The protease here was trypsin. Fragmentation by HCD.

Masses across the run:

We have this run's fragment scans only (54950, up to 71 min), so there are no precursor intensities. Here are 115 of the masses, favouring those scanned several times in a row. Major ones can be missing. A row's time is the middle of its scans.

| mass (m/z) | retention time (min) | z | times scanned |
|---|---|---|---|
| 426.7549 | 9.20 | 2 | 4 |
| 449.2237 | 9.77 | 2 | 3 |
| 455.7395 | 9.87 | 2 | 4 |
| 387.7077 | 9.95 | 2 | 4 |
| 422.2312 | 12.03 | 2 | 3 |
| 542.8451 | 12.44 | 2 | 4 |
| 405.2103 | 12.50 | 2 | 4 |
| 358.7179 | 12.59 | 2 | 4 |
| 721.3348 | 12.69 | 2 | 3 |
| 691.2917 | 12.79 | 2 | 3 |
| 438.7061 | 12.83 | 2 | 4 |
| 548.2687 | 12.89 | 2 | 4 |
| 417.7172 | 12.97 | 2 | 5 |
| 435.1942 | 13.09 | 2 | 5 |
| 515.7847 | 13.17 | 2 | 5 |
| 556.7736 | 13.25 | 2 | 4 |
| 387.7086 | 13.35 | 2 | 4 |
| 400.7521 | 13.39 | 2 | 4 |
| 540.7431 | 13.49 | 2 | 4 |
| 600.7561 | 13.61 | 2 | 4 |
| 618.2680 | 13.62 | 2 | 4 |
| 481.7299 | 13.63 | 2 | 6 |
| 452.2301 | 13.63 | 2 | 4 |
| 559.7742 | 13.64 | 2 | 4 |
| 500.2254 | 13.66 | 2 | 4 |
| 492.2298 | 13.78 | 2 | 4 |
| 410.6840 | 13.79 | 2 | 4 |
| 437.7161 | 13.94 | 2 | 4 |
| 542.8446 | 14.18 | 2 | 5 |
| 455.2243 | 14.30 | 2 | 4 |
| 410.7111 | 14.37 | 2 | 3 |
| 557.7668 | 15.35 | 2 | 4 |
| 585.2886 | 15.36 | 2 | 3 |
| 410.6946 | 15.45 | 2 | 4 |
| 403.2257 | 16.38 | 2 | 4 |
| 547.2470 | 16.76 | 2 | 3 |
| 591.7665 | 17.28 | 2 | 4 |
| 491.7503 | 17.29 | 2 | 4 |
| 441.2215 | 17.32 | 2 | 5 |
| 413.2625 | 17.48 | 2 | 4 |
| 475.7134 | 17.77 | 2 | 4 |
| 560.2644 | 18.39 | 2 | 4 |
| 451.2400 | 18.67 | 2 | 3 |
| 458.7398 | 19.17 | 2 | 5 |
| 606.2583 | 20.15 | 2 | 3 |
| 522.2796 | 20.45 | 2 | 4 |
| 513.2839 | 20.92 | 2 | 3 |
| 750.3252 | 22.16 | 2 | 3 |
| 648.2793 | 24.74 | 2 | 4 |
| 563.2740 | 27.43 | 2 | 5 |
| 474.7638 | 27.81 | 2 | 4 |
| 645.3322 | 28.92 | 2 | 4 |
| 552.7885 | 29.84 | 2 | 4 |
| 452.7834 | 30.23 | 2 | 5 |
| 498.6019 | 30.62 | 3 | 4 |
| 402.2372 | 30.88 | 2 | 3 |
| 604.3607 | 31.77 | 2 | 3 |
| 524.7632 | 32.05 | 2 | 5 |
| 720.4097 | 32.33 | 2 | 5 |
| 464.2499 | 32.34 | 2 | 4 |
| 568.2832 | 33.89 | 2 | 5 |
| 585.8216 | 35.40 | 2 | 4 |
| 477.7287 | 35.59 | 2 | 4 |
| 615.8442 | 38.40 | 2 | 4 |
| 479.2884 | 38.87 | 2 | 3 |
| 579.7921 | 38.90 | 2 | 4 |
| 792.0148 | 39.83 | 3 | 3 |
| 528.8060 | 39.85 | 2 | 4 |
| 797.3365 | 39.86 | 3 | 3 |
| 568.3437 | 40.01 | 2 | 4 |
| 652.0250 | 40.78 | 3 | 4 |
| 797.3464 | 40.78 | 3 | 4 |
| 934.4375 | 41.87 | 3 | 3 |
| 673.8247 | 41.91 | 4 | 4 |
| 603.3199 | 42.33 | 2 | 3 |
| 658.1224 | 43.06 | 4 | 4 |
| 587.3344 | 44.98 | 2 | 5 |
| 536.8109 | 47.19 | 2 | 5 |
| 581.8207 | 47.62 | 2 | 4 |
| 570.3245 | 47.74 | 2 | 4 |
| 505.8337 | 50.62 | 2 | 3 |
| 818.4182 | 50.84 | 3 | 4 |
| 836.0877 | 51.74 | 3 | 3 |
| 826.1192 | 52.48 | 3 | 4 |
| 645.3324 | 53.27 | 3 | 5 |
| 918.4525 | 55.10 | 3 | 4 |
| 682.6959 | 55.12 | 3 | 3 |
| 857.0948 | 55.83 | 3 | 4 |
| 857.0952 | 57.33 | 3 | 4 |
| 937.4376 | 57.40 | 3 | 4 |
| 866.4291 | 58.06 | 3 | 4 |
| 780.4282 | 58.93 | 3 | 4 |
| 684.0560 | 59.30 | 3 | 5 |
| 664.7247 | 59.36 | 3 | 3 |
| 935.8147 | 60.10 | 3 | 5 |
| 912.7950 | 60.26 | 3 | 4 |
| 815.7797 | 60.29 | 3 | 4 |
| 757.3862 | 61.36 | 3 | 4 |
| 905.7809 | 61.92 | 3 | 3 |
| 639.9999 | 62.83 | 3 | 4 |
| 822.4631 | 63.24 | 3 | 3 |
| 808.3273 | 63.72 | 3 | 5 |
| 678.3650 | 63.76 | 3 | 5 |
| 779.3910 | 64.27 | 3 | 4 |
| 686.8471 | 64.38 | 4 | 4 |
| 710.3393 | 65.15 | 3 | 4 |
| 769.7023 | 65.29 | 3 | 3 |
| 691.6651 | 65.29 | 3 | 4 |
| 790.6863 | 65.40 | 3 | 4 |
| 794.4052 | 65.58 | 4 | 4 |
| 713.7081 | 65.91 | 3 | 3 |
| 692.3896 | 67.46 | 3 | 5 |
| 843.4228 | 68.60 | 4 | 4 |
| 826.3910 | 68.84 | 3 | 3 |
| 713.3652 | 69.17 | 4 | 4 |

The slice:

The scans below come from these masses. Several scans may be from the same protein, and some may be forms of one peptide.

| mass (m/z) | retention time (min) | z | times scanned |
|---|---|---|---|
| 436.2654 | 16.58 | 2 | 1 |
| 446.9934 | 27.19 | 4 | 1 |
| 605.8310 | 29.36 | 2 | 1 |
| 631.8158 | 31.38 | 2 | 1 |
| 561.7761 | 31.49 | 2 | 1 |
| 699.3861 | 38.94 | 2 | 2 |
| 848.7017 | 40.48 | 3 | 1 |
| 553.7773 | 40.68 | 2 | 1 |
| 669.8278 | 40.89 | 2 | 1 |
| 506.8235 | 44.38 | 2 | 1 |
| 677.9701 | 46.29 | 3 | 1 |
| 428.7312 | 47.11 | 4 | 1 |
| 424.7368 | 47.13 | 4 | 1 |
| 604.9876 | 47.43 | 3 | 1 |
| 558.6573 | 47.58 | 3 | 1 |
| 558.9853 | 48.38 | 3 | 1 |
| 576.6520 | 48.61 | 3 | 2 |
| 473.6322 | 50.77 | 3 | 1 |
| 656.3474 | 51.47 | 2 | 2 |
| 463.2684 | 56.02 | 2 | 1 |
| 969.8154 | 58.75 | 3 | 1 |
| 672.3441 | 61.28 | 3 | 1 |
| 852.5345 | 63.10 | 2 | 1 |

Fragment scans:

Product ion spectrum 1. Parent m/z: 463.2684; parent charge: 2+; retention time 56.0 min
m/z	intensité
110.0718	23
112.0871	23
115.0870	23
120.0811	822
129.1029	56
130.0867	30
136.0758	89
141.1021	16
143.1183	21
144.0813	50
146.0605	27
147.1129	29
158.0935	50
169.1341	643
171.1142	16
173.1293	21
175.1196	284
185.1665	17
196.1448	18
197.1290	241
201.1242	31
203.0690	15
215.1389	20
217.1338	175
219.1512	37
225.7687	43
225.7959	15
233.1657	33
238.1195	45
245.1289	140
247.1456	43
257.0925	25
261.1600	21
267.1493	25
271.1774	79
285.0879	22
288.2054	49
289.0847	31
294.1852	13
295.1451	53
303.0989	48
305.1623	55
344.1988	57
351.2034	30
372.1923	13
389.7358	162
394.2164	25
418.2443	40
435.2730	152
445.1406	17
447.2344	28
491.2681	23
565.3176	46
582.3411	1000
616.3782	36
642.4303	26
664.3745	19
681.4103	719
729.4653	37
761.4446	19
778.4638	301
Likeliest peptide: MLVFFIR [probable]
Peak assignments: 112.0871 is immonium R-NH3; 120.0811 is immonium F; 158.0935 is y1-NH3; 175.1196 is y1; 217.1338 is a2; 219.1512 is int VF-CO; 233.1657 is int FI-CO; 245.1289 is b2; 247.1456 is int VF; 261.1600 is int FI; 267.1493 is int FF-CO; 271.1774 is y2-NH3; 288.2054 is y2; 295.1451 is int FF; 344.1988 is b3; 394.2164 is int VFF; 418.2443 is y3-NH3; 435.2730 is y3; 491.2681 is b4; 565.3176 is y4-NH3; 582.3411 is y4; 664.3745 is y5-NH3; 681.4103 is y5

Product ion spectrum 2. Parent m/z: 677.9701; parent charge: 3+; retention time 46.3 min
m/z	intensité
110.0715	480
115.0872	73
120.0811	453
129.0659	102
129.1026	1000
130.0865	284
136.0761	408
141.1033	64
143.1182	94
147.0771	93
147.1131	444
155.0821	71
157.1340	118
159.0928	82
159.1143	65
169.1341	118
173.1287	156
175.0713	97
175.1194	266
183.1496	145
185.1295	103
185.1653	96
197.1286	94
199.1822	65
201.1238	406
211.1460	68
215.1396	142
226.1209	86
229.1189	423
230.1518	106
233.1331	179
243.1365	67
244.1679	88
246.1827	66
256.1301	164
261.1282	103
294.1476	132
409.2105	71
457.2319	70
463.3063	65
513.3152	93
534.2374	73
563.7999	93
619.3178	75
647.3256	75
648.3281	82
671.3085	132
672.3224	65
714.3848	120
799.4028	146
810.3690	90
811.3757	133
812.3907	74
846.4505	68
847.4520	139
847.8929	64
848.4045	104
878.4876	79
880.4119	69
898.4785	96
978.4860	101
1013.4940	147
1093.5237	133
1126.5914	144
Likeliest peptide: SSVLLDVKPWDDETDM[Oxidation]K and a potassium ion in place of a proton (+37.956 Da), position not fixed by the fragments [unlikely] / SSVILDVKPWDDETDM[Oxidation]K plus a potassium ion in place of a proton (+37.956 Da), site not determined [unlikely]
These differ only by I and L, which have the same mass.
Peak assignments under the best match: 129.1026 is y1-H2O; 130.0865 is y1-NH3; 147.0771 is a2; 147.1131 is y1; 159.0928 is immonium W; 175.0713 is b2; 230.1518 is y2-CH4SO; 256.1301 is b3-H2O; 294.1476 is y2

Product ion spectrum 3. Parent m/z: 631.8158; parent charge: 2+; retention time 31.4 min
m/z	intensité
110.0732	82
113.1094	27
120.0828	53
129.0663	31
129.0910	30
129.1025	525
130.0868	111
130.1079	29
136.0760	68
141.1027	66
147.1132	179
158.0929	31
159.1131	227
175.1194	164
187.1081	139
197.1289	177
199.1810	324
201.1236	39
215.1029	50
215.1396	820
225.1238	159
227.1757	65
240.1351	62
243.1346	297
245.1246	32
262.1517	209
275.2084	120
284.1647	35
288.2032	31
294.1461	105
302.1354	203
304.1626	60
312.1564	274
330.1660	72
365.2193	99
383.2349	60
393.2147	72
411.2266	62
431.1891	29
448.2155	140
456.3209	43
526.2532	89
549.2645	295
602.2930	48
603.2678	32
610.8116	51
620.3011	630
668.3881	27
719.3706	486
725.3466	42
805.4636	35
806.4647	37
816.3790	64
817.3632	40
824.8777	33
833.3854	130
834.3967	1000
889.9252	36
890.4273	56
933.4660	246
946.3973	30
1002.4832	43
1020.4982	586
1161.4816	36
Likeliest peptide: ELSVDVATGESR [confident]
Peak assignments: 158.0929 is y1-NH3; 159.1131 is int SV-CO; 175.1194 is y1; 187.1081 is int SV; 201.1236 is int LS; 215.1029 is int VD; 215.1396 is a2; 225.1238 is b2-H2O; 243.1346 is b2; 245.1246 is y2-NH3; 262.1517 is y2; 302.1354 is int SVD; 312.1564 is b3-H2O; 330.1660 is b3; 411.2266 is b4-H2O; 431.1891 is y4-NH3; 448.2155 is y4; 526.2532 is b5-H2O; 549.2645 is y5; 602.2930 is y6-H2O; 620.3011 is y6; 719.3706 is y7; 816.3790 is y8-H2O; 817.3632 is y8-NH3; 834.3967 is y8; 933.4660 is y9; 1002.4832 is y10-H2O; 1020.4982 is y10

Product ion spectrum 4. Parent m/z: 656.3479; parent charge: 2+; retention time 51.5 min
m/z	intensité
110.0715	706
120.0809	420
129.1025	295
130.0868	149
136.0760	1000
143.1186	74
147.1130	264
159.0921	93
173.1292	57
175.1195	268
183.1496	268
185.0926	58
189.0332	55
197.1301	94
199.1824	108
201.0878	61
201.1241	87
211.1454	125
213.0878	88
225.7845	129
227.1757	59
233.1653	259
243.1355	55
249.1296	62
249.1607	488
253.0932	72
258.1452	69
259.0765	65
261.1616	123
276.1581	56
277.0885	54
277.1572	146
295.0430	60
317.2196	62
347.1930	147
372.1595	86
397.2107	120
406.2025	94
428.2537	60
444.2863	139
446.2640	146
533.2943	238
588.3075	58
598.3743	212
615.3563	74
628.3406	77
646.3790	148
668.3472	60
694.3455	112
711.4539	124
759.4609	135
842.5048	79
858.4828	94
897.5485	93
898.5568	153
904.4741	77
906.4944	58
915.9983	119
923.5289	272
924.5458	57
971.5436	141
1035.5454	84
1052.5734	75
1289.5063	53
Likeliest peptide: YLEM[Oxidation]LLSVAEK [confident]
Peak assignments: 129.1025 is y1-H2O; 130.0868 is y1-NH3; 136.0760 is immonium Y; 147.1130 is y1; 249.1607 is a2; 258.1452 is y2-H2O; 276.1581 is y2; 277.1572 is b2; 347.1930 is y3; 406.2025 is b3; 428.2537 is y4-H2O; 446.2640 is y4; 533.2943 is y5; 646.3790 is y6; 759.4609 is y7; 842.5048 is y8-CH4SO; 906.4944 is y8; 971.5436 is y9-CH4SO; 1035.5454 is y9

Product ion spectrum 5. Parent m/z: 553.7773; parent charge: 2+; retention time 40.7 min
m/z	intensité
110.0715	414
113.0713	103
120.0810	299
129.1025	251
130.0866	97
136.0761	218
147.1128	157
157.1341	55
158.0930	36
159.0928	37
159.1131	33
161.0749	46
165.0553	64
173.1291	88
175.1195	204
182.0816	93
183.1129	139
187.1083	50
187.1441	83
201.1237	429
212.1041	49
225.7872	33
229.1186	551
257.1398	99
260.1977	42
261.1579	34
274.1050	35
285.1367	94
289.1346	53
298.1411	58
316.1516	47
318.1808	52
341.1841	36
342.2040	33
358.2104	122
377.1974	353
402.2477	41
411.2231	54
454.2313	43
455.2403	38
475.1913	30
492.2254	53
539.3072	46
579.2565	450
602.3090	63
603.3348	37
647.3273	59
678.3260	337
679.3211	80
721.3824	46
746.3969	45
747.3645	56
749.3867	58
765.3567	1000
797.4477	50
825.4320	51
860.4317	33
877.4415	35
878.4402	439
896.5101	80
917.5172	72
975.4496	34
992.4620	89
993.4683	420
Likeliest peptide: IDISVSDAMR [confident]
Peak assignments: 158.0930 is y1-NH3; 159.1131 is int SV-CO; 175.1195 is y1; 187.1083 is int SV; 201.1237 is a2; 229.1186 is b2; 274.1050 is int SDA; 289.1346 is y2-NH3; 298.1411 is int DIS-H2O; 316.1516 is int DIS; 342.2040 is b3; 377.1974 is y3; 411.2231 is b4-H2O; 492.2254 is y4; 579.2565 is y5; 678.3260 is y6; 765.3567 is y7; 860.4317 is y8-H2O; 878.4402 is y8; 975.4496 is y9-H2O; 993.4683 is y9

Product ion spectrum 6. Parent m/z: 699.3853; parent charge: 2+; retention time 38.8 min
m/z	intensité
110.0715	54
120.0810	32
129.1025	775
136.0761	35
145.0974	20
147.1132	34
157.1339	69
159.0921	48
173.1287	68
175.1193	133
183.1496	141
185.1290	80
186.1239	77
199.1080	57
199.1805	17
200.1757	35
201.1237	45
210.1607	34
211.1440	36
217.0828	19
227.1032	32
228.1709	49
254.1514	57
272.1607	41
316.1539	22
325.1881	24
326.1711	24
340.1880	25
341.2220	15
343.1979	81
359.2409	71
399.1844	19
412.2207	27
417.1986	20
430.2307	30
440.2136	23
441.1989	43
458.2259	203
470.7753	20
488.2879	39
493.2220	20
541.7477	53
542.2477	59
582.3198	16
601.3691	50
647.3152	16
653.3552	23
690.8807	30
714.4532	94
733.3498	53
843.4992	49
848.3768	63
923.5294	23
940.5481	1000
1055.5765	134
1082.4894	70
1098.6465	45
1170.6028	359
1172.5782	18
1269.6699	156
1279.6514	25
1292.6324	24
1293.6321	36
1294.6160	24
Likeliest peptide: KVDDPELLEAIR [confident]
Peak assignments: 157.1339 is int AI-CO; 175.1193 is y1; 185.1290 is int AI; 199.1080 is int PE-CO; 200.1757 is a2; 210.1607 is b2-H2O; 211.1440 is b2-NH3; 227.1032 is int PE; 228.1709 is b2; 325.1881 is b3-H2O; 326.1711 is b3-NH3; 340.1880 is int PEL; 343.1979 is b3; 359.2409 is y3; 430.2307 is a4; 440.2136 is b4-H2O; 441.1989 is b4-NH3; 458.2259 is b4; 470.7753 is y8^2+; 488.2879 is y4; 601.3691 is y5; 653.3552 is int PELLEA; 714.4532 is y6; 843.4992 is y7; 923.5294 is y8-NH3; 940.5481 is y8; 1055.5765 is y9; 1170.6028 is y10; 1269.6699 is y11

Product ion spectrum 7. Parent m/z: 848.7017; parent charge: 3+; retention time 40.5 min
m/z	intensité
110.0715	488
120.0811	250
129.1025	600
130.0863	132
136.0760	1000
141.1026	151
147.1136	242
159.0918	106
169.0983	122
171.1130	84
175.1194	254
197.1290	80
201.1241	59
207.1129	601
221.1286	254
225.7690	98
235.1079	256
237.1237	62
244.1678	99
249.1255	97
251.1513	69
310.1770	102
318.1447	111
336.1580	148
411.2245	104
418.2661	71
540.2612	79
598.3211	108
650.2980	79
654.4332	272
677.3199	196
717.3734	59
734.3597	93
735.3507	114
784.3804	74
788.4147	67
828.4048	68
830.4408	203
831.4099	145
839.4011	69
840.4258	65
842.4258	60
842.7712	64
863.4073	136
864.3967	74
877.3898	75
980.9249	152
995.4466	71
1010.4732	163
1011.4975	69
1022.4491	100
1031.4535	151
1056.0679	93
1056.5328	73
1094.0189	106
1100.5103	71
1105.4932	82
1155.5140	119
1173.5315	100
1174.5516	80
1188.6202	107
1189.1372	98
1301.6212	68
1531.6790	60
Likeliest peptide: AYTFTGDEQDDKYFWHETYK [confident]
Peak assignments: 110.0715 is immonium H; 120.0811 is immonium F; 129.1025 is y1-H2O; 130.0863 is y1-NH3; 136.0760 is immonium Y; 147.1136 is y1; 159.0918 is immonium W; 207.1129 is a2; 221.1286 is int TF-CO; 235.1079 is b2; 249.1255 is int TF; 310.1770 is y2; 318.1447 is b3-H2O; 336.1580 is b3; 411.2245 is y3; 540.2612 is y4; 677.3199 is y5; 863.4073 is y6; 980.9249 is y15^2+; 1010.4732 is y7; 1022.4491 is y16-H2O^2+; 1031.4535 is y16^2+; 1155.5140 is y18^2+; 1173.5315 is y8; 1301.6212 is y9; 1531.6790 is y11

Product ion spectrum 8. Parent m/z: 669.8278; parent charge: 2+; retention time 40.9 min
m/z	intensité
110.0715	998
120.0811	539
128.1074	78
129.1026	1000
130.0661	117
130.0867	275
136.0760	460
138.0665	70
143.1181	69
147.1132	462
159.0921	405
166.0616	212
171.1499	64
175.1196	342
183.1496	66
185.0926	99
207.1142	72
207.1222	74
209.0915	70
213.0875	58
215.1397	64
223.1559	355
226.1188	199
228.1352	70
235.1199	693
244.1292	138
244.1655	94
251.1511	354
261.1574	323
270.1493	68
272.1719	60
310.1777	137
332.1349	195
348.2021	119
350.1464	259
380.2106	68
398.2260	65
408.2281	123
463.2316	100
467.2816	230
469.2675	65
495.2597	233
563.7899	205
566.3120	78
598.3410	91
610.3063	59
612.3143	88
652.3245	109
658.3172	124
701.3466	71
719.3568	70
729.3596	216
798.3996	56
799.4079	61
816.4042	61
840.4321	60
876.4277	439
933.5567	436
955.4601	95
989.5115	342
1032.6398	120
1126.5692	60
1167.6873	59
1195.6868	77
Likeliest peptide: DPHLFAYSFNK [confident]
Peak assignments: 110.0715 is immonium H; 120.0811 is immonium F; 129.1026 is y1-H2O; 130.0867 is y1-NH3; 136.0760 is immonium Y; 147.1132 is y1; 185.0926 is a2; 213.0875 is b2; 223.1559 is int HL-CO; 235.1199 is int PH; 244.1292 is y2-NH3; 251.1511 is int HL; 261.1574 is y2; 332.1349 is b3-H2O; 348.2021 is int PHL; 350.1464 is b3; 408.2281 is y3; 463.2316 is b4; 495.2597 is y4; 563.7899 is y9^2+; 566.3120 is int PHLFA; 610.3063 is b5; 612.3143 is y10^2+; 658.3172 is y5; 729.3596 is y6; 876.4277 is y7; 989.5115 is y8; 1126.5692 is y9

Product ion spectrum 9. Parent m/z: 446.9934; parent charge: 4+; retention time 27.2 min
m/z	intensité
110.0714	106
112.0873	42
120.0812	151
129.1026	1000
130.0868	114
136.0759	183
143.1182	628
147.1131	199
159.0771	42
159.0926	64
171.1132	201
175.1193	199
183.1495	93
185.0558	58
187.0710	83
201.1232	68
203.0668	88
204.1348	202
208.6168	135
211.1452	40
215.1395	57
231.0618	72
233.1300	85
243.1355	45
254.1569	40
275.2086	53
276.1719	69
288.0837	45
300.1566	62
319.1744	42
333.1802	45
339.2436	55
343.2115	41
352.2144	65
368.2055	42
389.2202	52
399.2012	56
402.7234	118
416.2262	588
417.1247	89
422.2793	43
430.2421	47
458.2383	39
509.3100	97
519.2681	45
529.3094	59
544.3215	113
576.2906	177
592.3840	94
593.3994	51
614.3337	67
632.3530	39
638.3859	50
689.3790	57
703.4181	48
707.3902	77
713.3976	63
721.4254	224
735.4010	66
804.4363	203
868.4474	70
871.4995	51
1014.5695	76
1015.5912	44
Likeliest peptide: IDDGEIKPIPYKPGSR [confident]
Peak assignments: 112.0873 is immonium R-NH3; 136.0759 is immonium Y; 175.1193 is y1; 201.1232 is a2; 208.6168 is y4^2+; 288.0837 is int DDG; 300.1566 is int GEI; 319.1744 is y3; 389.2202 is int PYK; 399.2012 is y4-NH3; 402.7234 is y7^2+; 416.2262 is y4; 417.1247 is int DDGE; 544.3215 is y5; 689.3790 is y6-H2O; 707.3902 is y6; 721.4254 is y13^2+; 804.4363 is y7; 868.4474 is b8; 1014.5695 is y9

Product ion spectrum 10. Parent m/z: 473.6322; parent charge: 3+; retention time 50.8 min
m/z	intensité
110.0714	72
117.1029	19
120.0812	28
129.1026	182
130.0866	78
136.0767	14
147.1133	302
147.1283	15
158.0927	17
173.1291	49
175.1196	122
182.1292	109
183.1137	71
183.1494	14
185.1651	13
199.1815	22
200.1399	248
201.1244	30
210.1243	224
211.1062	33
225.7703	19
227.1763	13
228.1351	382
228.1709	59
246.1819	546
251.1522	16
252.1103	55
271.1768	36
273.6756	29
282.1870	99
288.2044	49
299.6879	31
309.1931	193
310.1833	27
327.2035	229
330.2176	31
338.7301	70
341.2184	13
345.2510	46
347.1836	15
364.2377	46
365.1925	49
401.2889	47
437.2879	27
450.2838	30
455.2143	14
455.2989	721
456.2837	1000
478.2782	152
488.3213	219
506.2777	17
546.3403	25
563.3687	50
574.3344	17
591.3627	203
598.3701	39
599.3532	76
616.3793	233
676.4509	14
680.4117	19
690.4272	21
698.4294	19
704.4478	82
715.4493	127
Likeliest peptide: LLHNLIVQSLLR [confident]
Peak assignments: 110.0714 is immonium H; 158.0927 is y1-NH3; 175.1196 is y1; 199.1815 is a2; 227.1763 is b2; 271.1768 is y2-NH3; 288.2044 is y2; 299.6879 is y5-H2O^2+; 341.2184 is int NLI; 364.2377 is b3; 365.1925 is int LHN; 401.2889 is y3; 450.2838 is a4; 478.2782 is b4; 488.3213 is y4; 563.3687 is a5; 574.3344 is b5-NH3; 591.3627 is b5; 598.3701 is y5-H2O; 599.3532 is y5-NH3; 616.3793 is y5; 676.4509 is a6; 698.4294 is y6-NH3; 704.4478 is b6; 715.4493 is y6

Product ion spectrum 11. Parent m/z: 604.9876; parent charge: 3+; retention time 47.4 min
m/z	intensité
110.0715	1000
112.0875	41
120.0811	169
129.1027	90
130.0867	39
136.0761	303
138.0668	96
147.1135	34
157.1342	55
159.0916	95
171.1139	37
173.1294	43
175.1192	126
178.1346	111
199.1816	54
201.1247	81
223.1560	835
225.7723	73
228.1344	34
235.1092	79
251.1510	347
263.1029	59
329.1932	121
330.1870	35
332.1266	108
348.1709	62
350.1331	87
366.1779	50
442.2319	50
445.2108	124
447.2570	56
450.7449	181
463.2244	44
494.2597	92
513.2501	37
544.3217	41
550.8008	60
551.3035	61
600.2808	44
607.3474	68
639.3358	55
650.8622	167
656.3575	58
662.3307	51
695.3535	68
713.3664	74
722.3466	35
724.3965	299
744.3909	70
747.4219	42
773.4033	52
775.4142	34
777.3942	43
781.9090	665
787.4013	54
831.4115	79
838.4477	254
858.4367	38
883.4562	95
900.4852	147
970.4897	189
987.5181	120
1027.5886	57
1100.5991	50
Likeliest peptide: HIDFSLISPFGGGRPGR [confident]
Peak assignments: 110.0715 is immonium H; 112.0875 is immonium R-NH3; 120.0811 is immonium F; 173.1294 is int SL-CO; 175.1192 is y1; 201.1247 is int SL; 223.1560 is a2; 235.1092 is int FS; 251.1510 is b2; 263.1029 is int DF; 329.1932 is y3; 332.1266 is int DFS-H2O; 348.1709 is b3-H2O; 350.1331 is int DFS; 366.1779 is b3; 442.2319 is y9-NH3^2+; 450.7449 is y9^2+; 494.2597 is y10^2+; 513.2501 is b4; 550.8008 is y11^2+; 551.3035 is y11^2+ isotope; 600.2808 is b5; 607.3474 is y12^2+; 639.3358 is y7-NH3; 650.8622 is y13^2+; 656.3575 is y7; 695.3535 is b6-H2O; 713.3664 is b6; 724.3965 is y14^2+; 773.4033 is y15-NH3^2+; 781.9090 is y15^2+; 838.4477 is y16^2+; 883.4562 is y9-NH3; 900.4852 is y9; 970.4897 is y10-NH3; 987.5181 is y10; 1100.5991 is y11

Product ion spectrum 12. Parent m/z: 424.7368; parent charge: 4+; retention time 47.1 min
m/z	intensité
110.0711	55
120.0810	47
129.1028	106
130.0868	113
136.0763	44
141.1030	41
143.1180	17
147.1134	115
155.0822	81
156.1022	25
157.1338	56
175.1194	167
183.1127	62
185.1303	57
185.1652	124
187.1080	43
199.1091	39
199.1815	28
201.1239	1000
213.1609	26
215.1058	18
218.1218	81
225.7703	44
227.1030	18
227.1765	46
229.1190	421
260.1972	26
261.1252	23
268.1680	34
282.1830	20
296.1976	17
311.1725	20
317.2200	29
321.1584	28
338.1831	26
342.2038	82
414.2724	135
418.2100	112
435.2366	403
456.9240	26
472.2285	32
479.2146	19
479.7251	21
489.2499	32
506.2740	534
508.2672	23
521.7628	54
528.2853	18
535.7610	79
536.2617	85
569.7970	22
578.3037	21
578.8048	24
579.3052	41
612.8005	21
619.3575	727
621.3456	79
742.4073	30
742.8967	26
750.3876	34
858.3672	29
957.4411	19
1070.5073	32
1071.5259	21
Likeliest peptide: IVDVLHEQNIVPGIK plus a sodium ion in place of a proton (+21.982 Da), site not determined [possible]
Peak assignments: 110.0711 is immonium H; 129.1028 is y1-H2O; 130.0868 is y1-NH3; 147.1134 is y1; 185.1652 is a2; 213.1609 is b2; 260.1972 is y2; 317.2200 is y3; 414.2724 is y4; 456.9240 is y12^3+; 528.2853 is y14^3+; 535.7610 is b9^2+; 536.2617 is b9^2+ isotope; 569.7970 is y10-H2O^2+; 578.8048 is y10^2+; 742.4073 is y13^2+; 1070.5073 is b9

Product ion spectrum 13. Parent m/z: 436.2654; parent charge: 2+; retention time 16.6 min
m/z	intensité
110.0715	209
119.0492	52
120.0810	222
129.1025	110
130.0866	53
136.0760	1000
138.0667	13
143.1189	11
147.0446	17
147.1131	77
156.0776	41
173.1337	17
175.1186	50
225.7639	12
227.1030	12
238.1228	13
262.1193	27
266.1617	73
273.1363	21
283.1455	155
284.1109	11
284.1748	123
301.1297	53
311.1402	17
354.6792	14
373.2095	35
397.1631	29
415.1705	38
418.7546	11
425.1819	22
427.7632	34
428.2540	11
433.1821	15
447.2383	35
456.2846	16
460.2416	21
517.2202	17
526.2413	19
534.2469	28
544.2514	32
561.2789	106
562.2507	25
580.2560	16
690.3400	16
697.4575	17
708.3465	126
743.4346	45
Likeliest peptide: KGLISPEK [likely]
Peak assignments: 129.1025 is y1-H2O; 130.0866 is y1-NH3; 147.1131 is y1; 373.2095 is y3; 460.2416 is y4; 743.4346 is y7

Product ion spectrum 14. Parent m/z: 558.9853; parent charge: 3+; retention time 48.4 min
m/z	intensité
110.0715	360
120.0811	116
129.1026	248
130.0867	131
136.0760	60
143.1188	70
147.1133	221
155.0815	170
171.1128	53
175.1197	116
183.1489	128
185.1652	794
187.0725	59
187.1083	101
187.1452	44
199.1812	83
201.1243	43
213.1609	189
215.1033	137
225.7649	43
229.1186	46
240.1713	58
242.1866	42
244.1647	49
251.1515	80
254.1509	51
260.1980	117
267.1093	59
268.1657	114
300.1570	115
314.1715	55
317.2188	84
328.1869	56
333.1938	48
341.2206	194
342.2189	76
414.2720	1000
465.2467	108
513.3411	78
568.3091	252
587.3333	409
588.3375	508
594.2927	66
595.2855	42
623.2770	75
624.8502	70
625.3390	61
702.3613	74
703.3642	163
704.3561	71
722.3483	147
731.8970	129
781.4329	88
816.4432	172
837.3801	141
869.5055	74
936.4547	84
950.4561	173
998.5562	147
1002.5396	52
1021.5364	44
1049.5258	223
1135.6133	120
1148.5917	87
Likeliest peptide: IVDVLHEQN[Deamidated]IVPGIK [possible] / IVDVLHEQ[Deamidated]NIVPGIK [possible]
Same sequence; the site is what is uncertain.
Peak assignments under the best match: 110.0715 is immonium H; 129.1026 is y1-H2O; 130.0867 is y1-NH3; 143.1188 is int GI-CO; 147.1133 is y1; 155.0815 is int PG; 171.1128 is int GI; 185.1652 is a2; 187.1083 is int VD-CO; 201.1243 is int N[Deamidated]I-CO; 213.1609 is b2; 215.1033 is int VD; 229.1186 is int N[Deamidated]I; 242.1866 is y2-H2O; 251.1515 is int LH; 254.1509 is int VPG; 260.1980 is y2; 267.1093 is int HE; 268.1657 is int PGI; 314.1715 is int VDV; 317.2188 is y3; 328.1869 is b3; 414.2720 is y4; 465.2467 is int DVLH; 513.3411 is y5; 568.3091 is y10^2+; 624.8502 is y11^2+; 731.8970 is y13^2+; 781.4329 is y14^2+; 869.5055 is y8; 998.5562 is y9; 1021.5364 is a9; 1049.5258 is b9; 1135.6133 is y10

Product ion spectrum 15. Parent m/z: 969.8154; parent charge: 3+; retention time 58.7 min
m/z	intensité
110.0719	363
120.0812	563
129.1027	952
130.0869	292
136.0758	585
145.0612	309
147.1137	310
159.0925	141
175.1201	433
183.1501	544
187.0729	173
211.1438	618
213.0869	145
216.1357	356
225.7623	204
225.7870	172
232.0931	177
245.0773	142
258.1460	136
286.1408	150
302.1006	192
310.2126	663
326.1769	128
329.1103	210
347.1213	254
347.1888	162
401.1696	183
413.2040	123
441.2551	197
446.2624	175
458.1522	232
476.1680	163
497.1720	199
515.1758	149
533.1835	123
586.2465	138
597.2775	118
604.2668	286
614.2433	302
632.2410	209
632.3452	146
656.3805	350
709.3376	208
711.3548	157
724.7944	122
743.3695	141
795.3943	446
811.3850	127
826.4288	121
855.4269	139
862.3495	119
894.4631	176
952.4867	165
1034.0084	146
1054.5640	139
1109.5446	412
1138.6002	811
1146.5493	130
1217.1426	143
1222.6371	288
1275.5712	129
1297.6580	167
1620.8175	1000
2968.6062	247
Likeliest peptide: SGSDEGVPIVMSKPDSVISQVYGEVAEK [confident]
Peak assignments: 129.1027 is y1-H2O; 130.0869 is y1-NH3; 136.0758 is immonium Y; 145.0612 is b2; 147.1137 is y1; 183.1501 is int PI-CO; 187.0729 is int EG; 211.1438 is int PI; 213.0869 is int PD; 216.1357 is int SK; 232.0931 is b3; 245.0773 is int DE; 258.1460 is y2-H2O; 286.1408 is int EGV; 302.1006 is int DEG; 310.2126 is int VPI; 329.1103 is b4-H2O; 347.1213 is b4; 347.1888 is y3; 401.1696 is int DEGV; 441.2551 is int PIVM; 446.2624 is y4; 458.1522 is b5-H2O; 476.1680 is b5; 515.1758 is b6-H2O; 533.1835 is b6; 614.2433 is b7-H2O; 656.3805 is int PIVMSK; 795.3943 is y7; 894.4631 is y8; 1109.5446 is y10; 1138.6002 is y21^2+; 1222.6371 is y11; 1620.8175 is y15

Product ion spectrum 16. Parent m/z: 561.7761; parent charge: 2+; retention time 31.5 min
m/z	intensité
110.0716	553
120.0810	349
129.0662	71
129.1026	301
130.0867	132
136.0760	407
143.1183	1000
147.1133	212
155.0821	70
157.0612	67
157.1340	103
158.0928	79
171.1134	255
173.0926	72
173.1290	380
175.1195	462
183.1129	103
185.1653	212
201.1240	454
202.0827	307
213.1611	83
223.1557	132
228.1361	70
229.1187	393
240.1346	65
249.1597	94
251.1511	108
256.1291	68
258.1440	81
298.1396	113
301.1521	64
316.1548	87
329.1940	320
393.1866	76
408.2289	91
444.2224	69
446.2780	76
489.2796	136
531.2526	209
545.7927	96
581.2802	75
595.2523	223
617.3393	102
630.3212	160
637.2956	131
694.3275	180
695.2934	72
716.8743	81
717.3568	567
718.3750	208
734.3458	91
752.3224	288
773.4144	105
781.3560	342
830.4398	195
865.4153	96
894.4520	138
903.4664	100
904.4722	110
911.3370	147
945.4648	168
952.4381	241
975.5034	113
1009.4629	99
Against scan 5, the neutral mass is about 16.00 Da heavier. The peaks in common include that scan's b2 and y1. Shifted by that mass: that scan's y3 to 393.1866, y5 to 595.2523, y6 to 694.3275, y7 to 781.3560, y8 to 894.4520.
Likeliest peptide: IDISVSDAM[Oxidation]R [confident]
Peak assignments: 158.0928 is y1-NH3; 175.1195 is y1; 201.1240 is a2; 229.1187 is b2; 329.1940 is y3-CH4SO; 393.1866 is y3; 444.2224 is y4-CH4SO; 531.2526 is y5-CH4SO; 595.2523 is y5; 630.3212 is y6-CH4SO; 694.3275 is y6; 717.3568 is y7-CH4SO; 781.3560 is y7; 830.4398 is y8-CH4SO; 894.4520 is y8; 945.4648 is y9-CH4SO; 1009.4629 is y9
Likely co-fragmented peptide: SNVEYIAGGATQNSIR/3 at m/z 560.62, with 202.0827 is b2; 301.1521 is b3; 489.2796 is y4; 617.3393 is y5; 903.4664 is y9

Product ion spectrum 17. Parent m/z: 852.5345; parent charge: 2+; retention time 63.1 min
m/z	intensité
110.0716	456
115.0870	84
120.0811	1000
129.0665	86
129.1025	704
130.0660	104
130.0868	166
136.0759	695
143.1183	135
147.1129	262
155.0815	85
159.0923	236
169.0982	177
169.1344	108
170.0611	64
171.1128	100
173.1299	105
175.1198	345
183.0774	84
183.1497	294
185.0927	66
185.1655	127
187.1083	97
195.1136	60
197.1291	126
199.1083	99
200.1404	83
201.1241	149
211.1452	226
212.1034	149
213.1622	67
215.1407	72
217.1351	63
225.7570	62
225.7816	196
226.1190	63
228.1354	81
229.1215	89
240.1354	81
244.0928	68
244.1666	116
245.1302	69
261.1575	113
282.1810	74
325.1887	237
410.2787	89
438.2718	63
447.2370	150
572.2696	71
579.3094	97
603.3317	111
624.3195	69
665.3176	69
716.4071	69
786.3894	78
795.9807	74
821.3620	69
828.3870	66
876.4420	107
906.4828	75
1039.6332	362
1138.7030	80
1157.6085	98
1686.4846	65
Likeliest peptide: LPNIKVPLILGVWGGK [confident]
Peak assignments: 129.1025 is y1-H2O; 130.0868 is y1-NH3; 147.1129 is y1; 159.0923 is immonium W; 183.1497 is a2; 187.1083 is y2-NH3; 211.1452 is b2; 261.1575 is y3; 325.1887 is b3; 410.2787 is a4; 438.2718 is b4; 447.2370 is y4; 603.3317 is y6; 716.4071 is y7; 795.9807 is y15^2+; 1039.6332 is y10; 1138.7030 is y11

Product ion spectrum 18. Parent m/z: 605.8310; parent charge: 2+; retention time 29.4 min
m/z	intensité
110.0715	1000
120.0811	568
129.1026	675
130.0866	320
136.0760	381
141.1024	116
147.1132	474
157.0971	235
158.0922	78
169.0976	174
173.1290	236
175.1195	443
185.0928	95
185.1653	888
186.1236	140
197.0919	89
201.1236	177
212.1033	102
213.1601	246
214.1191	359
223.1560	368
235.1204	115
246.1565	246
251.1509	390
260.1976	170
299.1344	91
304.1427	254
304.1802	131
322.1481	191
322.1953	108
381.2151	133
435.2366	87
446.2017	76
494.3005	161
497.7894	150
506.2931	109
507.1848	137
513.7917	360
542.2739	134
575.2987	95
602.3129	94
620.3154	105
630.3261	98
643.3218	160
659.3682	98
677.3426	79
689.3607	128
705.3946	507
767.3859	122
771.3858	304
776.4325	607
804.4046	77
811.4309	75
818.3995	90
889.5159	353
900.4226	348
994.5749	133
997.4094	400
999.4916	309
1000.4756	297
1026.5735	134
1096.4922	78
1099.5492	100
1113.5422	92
Likeliest peptide: SPHLAPNSFLK [confident]
Peak assignments: 110.0715 is immonium H; 120.0811 is immonium F; 129.1026 is y1-H2O; 130.0866 is y1-NH3; 147.1132 is y1; 157.0971 is a2; 185.0928 is b2; 260.1976 is y2; 299.1344 is int PNS; 304.1427 is b3-H2O; 322.1481 is b3; 435.2366 is b4; 446.2017 is int PNSF; 494.3005 is y4; 513.7917 is y9^2+; 705.3946 is y6; 776.4325 is y7; 804.4046 is b8; 889.5159 is y8; 1026.5735 is y9
Likely co-fragmented peptide: VNVEQTGFYR/2 at m/z 606.80, with 175.1195 is y1; 214.1191 is b2; 542.2739 is y4; 643.3218 is y5; 771.3858 is y6; 900.4226 is y7; 999.4916 is y8; 1113.5422 is y9

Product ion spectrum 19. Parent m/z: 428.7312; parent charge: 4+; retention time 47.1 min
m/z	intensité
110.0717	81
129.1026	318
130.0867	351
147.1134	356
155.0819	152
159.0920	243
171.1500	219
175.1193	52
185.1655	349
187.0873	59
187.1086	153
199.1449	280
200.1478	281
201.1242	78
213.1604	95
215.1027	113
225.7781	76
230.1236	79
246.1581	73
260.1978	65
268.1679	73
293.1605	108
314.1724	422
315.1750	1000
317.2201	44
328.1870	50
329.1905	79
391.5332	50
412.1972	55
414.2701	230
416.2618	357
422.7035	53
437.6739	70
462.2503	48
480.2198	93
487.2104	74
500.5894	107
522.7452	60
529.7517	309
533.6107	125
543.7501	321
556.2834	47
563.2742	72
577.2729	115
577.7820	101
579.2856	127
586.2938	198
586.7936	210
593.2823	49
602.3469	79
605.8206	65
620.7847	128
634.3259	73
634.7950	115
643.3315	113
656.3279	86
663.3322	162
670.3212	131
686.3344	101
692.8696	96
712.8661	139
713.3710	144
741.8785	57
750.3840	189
Likeliest peptide: IVDVLHEQNIVPGIK with a calcium ion in place of two protons (+37.947 Da) (unlocalised) [probable]
Peak assignments: 110.0717 is immonium H; 129.1026 is y1-H2O; 130.0867 is y1-NH3; 147.1134 is y1; 185.1655 is a2; 213.1604 is b2; 260.1978 is y2; 268.1679 is int PGI; 314.1724 is int VDV; 317.2201 is y3; 328.1870 is b3; 391.5332 is y10^3+; 414.2701 is y4; 422.7035 is b7^2+; 462.2503 is y12^3+; 500.5894 is y13^3+; 533.6107 is y14^3+; 543.7501 is b9^2+; 577.7820 is y10-H2O^2+; 586.7936 is y10^2+; 634.3259 is y11-H2O^2+; 643.3315 is y11^2+; 692.8696 is y12^2+; 741.8785 is y13-NH3^2+; 750.3840 is y13^2+

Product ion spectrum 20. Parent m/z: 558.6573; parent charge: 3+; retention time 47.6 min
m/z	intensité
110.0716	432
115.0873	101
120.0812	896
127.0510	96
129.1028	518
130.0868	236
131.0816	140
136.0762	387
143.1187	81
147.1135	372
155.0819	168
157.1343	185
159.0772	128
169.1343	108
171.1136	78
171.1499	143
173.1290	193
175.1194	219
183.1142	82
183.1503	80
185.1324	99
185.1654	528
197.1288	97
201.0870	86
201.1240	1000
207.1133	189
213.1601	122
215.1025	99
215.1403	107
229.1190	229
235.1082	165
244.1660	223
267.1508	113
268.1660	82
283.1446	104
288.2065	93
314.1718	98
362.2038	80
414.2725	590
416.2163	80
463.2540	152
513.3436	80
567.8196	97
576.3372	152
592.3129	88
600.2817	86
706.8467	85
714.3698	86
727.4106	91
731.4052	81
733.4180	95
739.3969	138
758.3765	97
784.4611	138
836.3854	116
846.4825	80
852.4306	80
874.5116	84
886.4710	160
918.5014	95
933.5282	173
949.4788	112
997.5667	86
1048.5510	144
Against scan 19, the neutral mass is about 37.95 Da lighter. The peaks in common include that scan's b2, y1 and y4. Moved by the same mass, divided by the ion's charge: scan 19's y10^2+ to 567.8196, y13^2+ to 731.4052.
Likeliest peptide: IVDVLHEQNIVPGIK [confident]
Peak assignments: 110.0716 is immonium H; 129.1028 is y1-H2O; 130.0868 is y1-NH3; 147.1135 is y1; 185.1654 is a2; 213.1601 is b2; 268.1660 is int PGI; 314.1718 is int VDV; 414.2725 is y4; 513.3436 is y5; 567.8196 is y10^2+; 731.4052 is y13^2+; 997.5667 is y9; 1048.5510 is b9

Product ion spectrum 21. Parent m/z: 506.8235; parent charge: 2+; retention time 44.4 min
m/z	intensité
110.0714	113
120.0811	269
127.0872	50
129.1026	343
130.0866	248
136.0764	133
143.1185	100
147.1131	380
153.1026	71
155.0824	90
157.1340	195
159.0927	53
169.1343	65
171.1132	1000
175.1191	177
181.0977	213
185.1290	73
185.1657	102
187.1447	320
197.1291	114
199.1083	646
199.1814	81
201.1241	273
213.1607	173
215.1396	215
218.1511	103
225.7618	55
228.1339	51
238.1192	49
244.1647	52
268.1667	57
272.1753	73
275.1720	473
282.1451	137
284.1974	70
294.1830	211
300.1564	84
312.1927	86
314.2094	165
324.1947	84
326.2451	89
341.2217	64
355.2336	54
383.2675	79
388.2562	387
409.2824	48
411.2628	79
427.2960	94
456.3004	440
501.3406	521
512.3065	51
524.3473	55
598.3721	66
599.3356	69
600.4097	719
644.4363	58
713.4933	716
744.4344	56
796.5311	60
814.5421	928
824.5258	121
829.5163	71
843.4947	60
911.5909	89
Likeliest peptide: TPTLVLLGAK [confident]
Peak assignments: 129.1026 is y1-H2O; 130.0866 is y1-NH3; 147.1131 is y1; 171.1132 is a2; 181.0977 is b2-H2O; 185.1657 is int LV-CO; 187.1447 is int TL-CO; 197.1291 is int TL-H2O; 199.1083 is b2; 201.1241 is y2-NH3; 213.1607 is int LV; 215.1396 is int TL; 218.1511 is y2; 275.1720 is y3; 282.1451 is b3-H2O; 284.1974 is int LLG; 294.1830 is int PTL-H2O; 300.1564 is b3; 312.1927 is int PTL; 314.2094 is int TLV; 326.2451 is int LVL; 355.2336 is int LLGA; 383.2675 is int VLLG; 388.2562 is y4; 411.2628 is int PTLV; 456.3004 is y9^2+; 501.3406 is y5; 512.3065 is b5; 524.3473 is int PTLVL; 600.4097 is y6; 713.4933 is y7; 796.5311 is y8-H2O; 814.5421 is y8; 911.5909 is y9

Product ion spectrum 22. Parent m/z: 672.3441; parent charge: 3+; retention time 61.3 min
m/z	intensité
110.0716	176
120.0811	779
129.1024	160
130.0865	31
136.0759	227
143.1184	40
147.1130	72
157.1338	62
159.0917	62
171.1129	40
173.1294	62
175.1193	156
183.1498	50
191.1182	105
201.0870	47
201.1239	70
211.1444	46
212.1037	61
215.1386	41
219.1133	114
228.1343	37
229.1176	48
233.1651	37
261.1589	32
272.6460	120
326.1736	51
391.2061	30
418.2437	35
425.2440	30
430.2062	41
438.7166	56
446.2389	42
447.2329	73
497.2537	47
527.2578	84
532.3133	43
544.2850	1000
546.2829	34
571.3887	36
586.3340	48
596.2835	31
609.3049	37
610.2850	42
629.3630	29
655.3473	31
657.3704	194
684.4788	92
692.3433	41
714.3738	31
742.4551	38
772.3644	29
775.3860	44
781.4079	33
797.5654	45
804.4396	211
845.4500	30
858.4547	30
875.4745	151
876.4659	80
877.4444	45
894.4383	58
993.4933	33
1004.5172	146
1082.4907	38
Likeliest peptide: FAGGLYTTTVEAFIPNTGR [confident]
Peak assignments: 120.0811 is immonium F; 136.0759 is immonium Y; 143.1184 is int GL-CO; 171.1129 is int GL; 173.1294 is int TV-CO; 175.1193 is y1; 183.1498 is int IP-CO; 191.1182 is a2; 201.0870 is int EA; 201.1239 is int TV; 211.1444 is int IP; 212.1037 is int PN; 219.1133 is b2; 228.1343 is int GGL; 229.1176 is int VE; 233.1651 is int FI-CO; 261.1589 is int FI; 272.6460 is y5^2+; 418.2437 is a5; 430.2062 is y4-NH3; 446.2389 is b5; 447.2329 is y4; 527.2578 is y5-NH3; 544.2850 is y5; 609.3049 is b6; 657.3704 is y6; 692.3433 is b7-H2O; 804.4396 is y7; 858.4547 is y8-NH3; 875.4745 is y8; 894.4383 is b9-H2O; 1004.5172 is y9

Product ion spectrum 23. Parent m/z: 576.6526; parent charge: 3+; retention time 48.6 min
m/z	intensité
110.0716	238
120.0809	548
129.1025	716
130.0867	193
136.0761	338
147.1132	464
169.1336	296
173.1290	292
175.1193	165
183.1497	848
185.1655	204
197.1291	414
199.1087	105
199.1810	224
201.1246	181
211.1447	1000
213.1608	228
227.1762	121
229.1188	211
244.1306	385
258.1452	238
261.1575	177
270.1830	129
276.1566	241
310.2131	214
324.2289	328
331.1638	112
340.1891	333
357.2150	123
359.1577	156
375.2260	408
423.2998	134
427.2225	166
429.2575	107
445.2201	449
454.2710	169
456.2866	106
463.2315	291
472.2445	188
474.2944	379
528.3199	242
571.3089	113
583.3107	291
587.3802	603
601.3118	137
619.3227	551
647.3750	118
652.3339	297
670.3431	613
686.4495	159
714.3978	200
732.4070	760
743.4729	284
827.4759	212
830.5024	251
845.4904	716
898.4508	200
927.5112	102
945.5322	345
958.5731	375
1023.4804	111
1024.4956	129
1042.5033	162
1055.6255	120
Likeliest peptide: KDPLESIDSGVLVVEK [confident]
Peak assignments: 129.1025 is y1-H2O; 130.0867 is y1-NH3; 147.1132 is y1; 244.1306 is b2; 258.1452 is y2-H2O; 270.1830 is int GVL; 276.1566 is y2; 340.1891 is int PLE; 357.2150 is y3-H2O; 359.1577 is int DSGV; 375.2260 is y3; 427.2225 is int PLES; 454.2710 is b4; 456.2866 is y4-H2O; 474.2944 is y4; 583.3107 is b5; 587.3802 is y5; 619.3227 is b12-NH3^2+; 652.3339 is b6-H2O; 670.3431 is b6; 686.4495 is y6; 743.4729 is y7; 830.5024 is y8; 898.4508 is b8; 927.5112 is y9-H2O; 945.5322 is y9; 1024.4956 is b10-H2O; 1042.5033 is b10

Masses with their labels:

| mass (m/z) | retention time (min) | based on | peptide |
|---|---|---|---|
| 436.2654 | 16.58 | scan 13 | KGLISPEK (uncertain) |
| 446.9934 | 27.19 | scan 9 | IDDGEIKPIPYKPGSR |
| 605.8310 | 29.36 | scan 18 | SPHLAPNSFLK |
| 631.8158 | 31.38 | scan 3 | ELSVDVATGESR |
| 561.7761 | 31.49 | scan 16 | IDISVSDAM[Oxidation]R |
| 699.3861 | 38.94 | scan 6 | KVDDPELLEAIR |
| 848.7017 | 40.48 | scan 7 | AYTFTGDEQDDKYFWHETYK |
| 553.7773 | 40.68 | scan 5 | IDISVSDAMR |
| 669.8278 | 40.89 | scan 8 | DPHLFAYSFNK |
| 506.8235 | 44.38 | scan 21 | TPTLVLLGAK |
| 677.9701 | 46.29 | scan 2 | SSVLLDVKPWDDETDM[Oxidation]K and a potassium ion in place of a proton (+37.956 Da), position not fixed by the fragments (only a guess) |
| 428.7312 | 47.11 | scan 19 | IVDVLHEQNIVPGIK + a calcium ion in place of two protons (+37.947 Da) (site open) |
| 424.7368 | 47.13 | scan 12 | IVDVLHEQNIVPGIK with a sodium ion in place of a proton (+21.982 Da); the site is not settled (only a guess) |
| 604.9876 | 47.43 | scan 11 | HIDFSLISPFGGGRPGR |
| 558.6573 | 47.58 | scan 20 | IVDVLHEQNIVPGIK |
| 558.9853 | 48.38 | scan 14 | IVDVLHEQN[Deamidated]IVPGIK (site uncertain) |
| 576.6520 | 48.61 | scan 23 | KDPLESIDSGVLVVEK |
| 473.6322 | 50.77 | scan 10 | LLHNLIVQSLLR |
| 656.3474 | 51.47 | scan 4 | YLEM[Oxidation]LLSVAEK |
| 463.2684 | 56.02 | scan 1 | MLVFFIR |
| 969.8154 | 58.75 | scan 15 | SGSDEGVPIVMSKPDSVISQVYGEVAEK |
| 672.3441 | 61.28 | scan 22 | FAGGLYTTTVEAFIPNTGR |
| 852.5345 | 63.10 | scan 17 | LPNIKVPLILGVWGGK |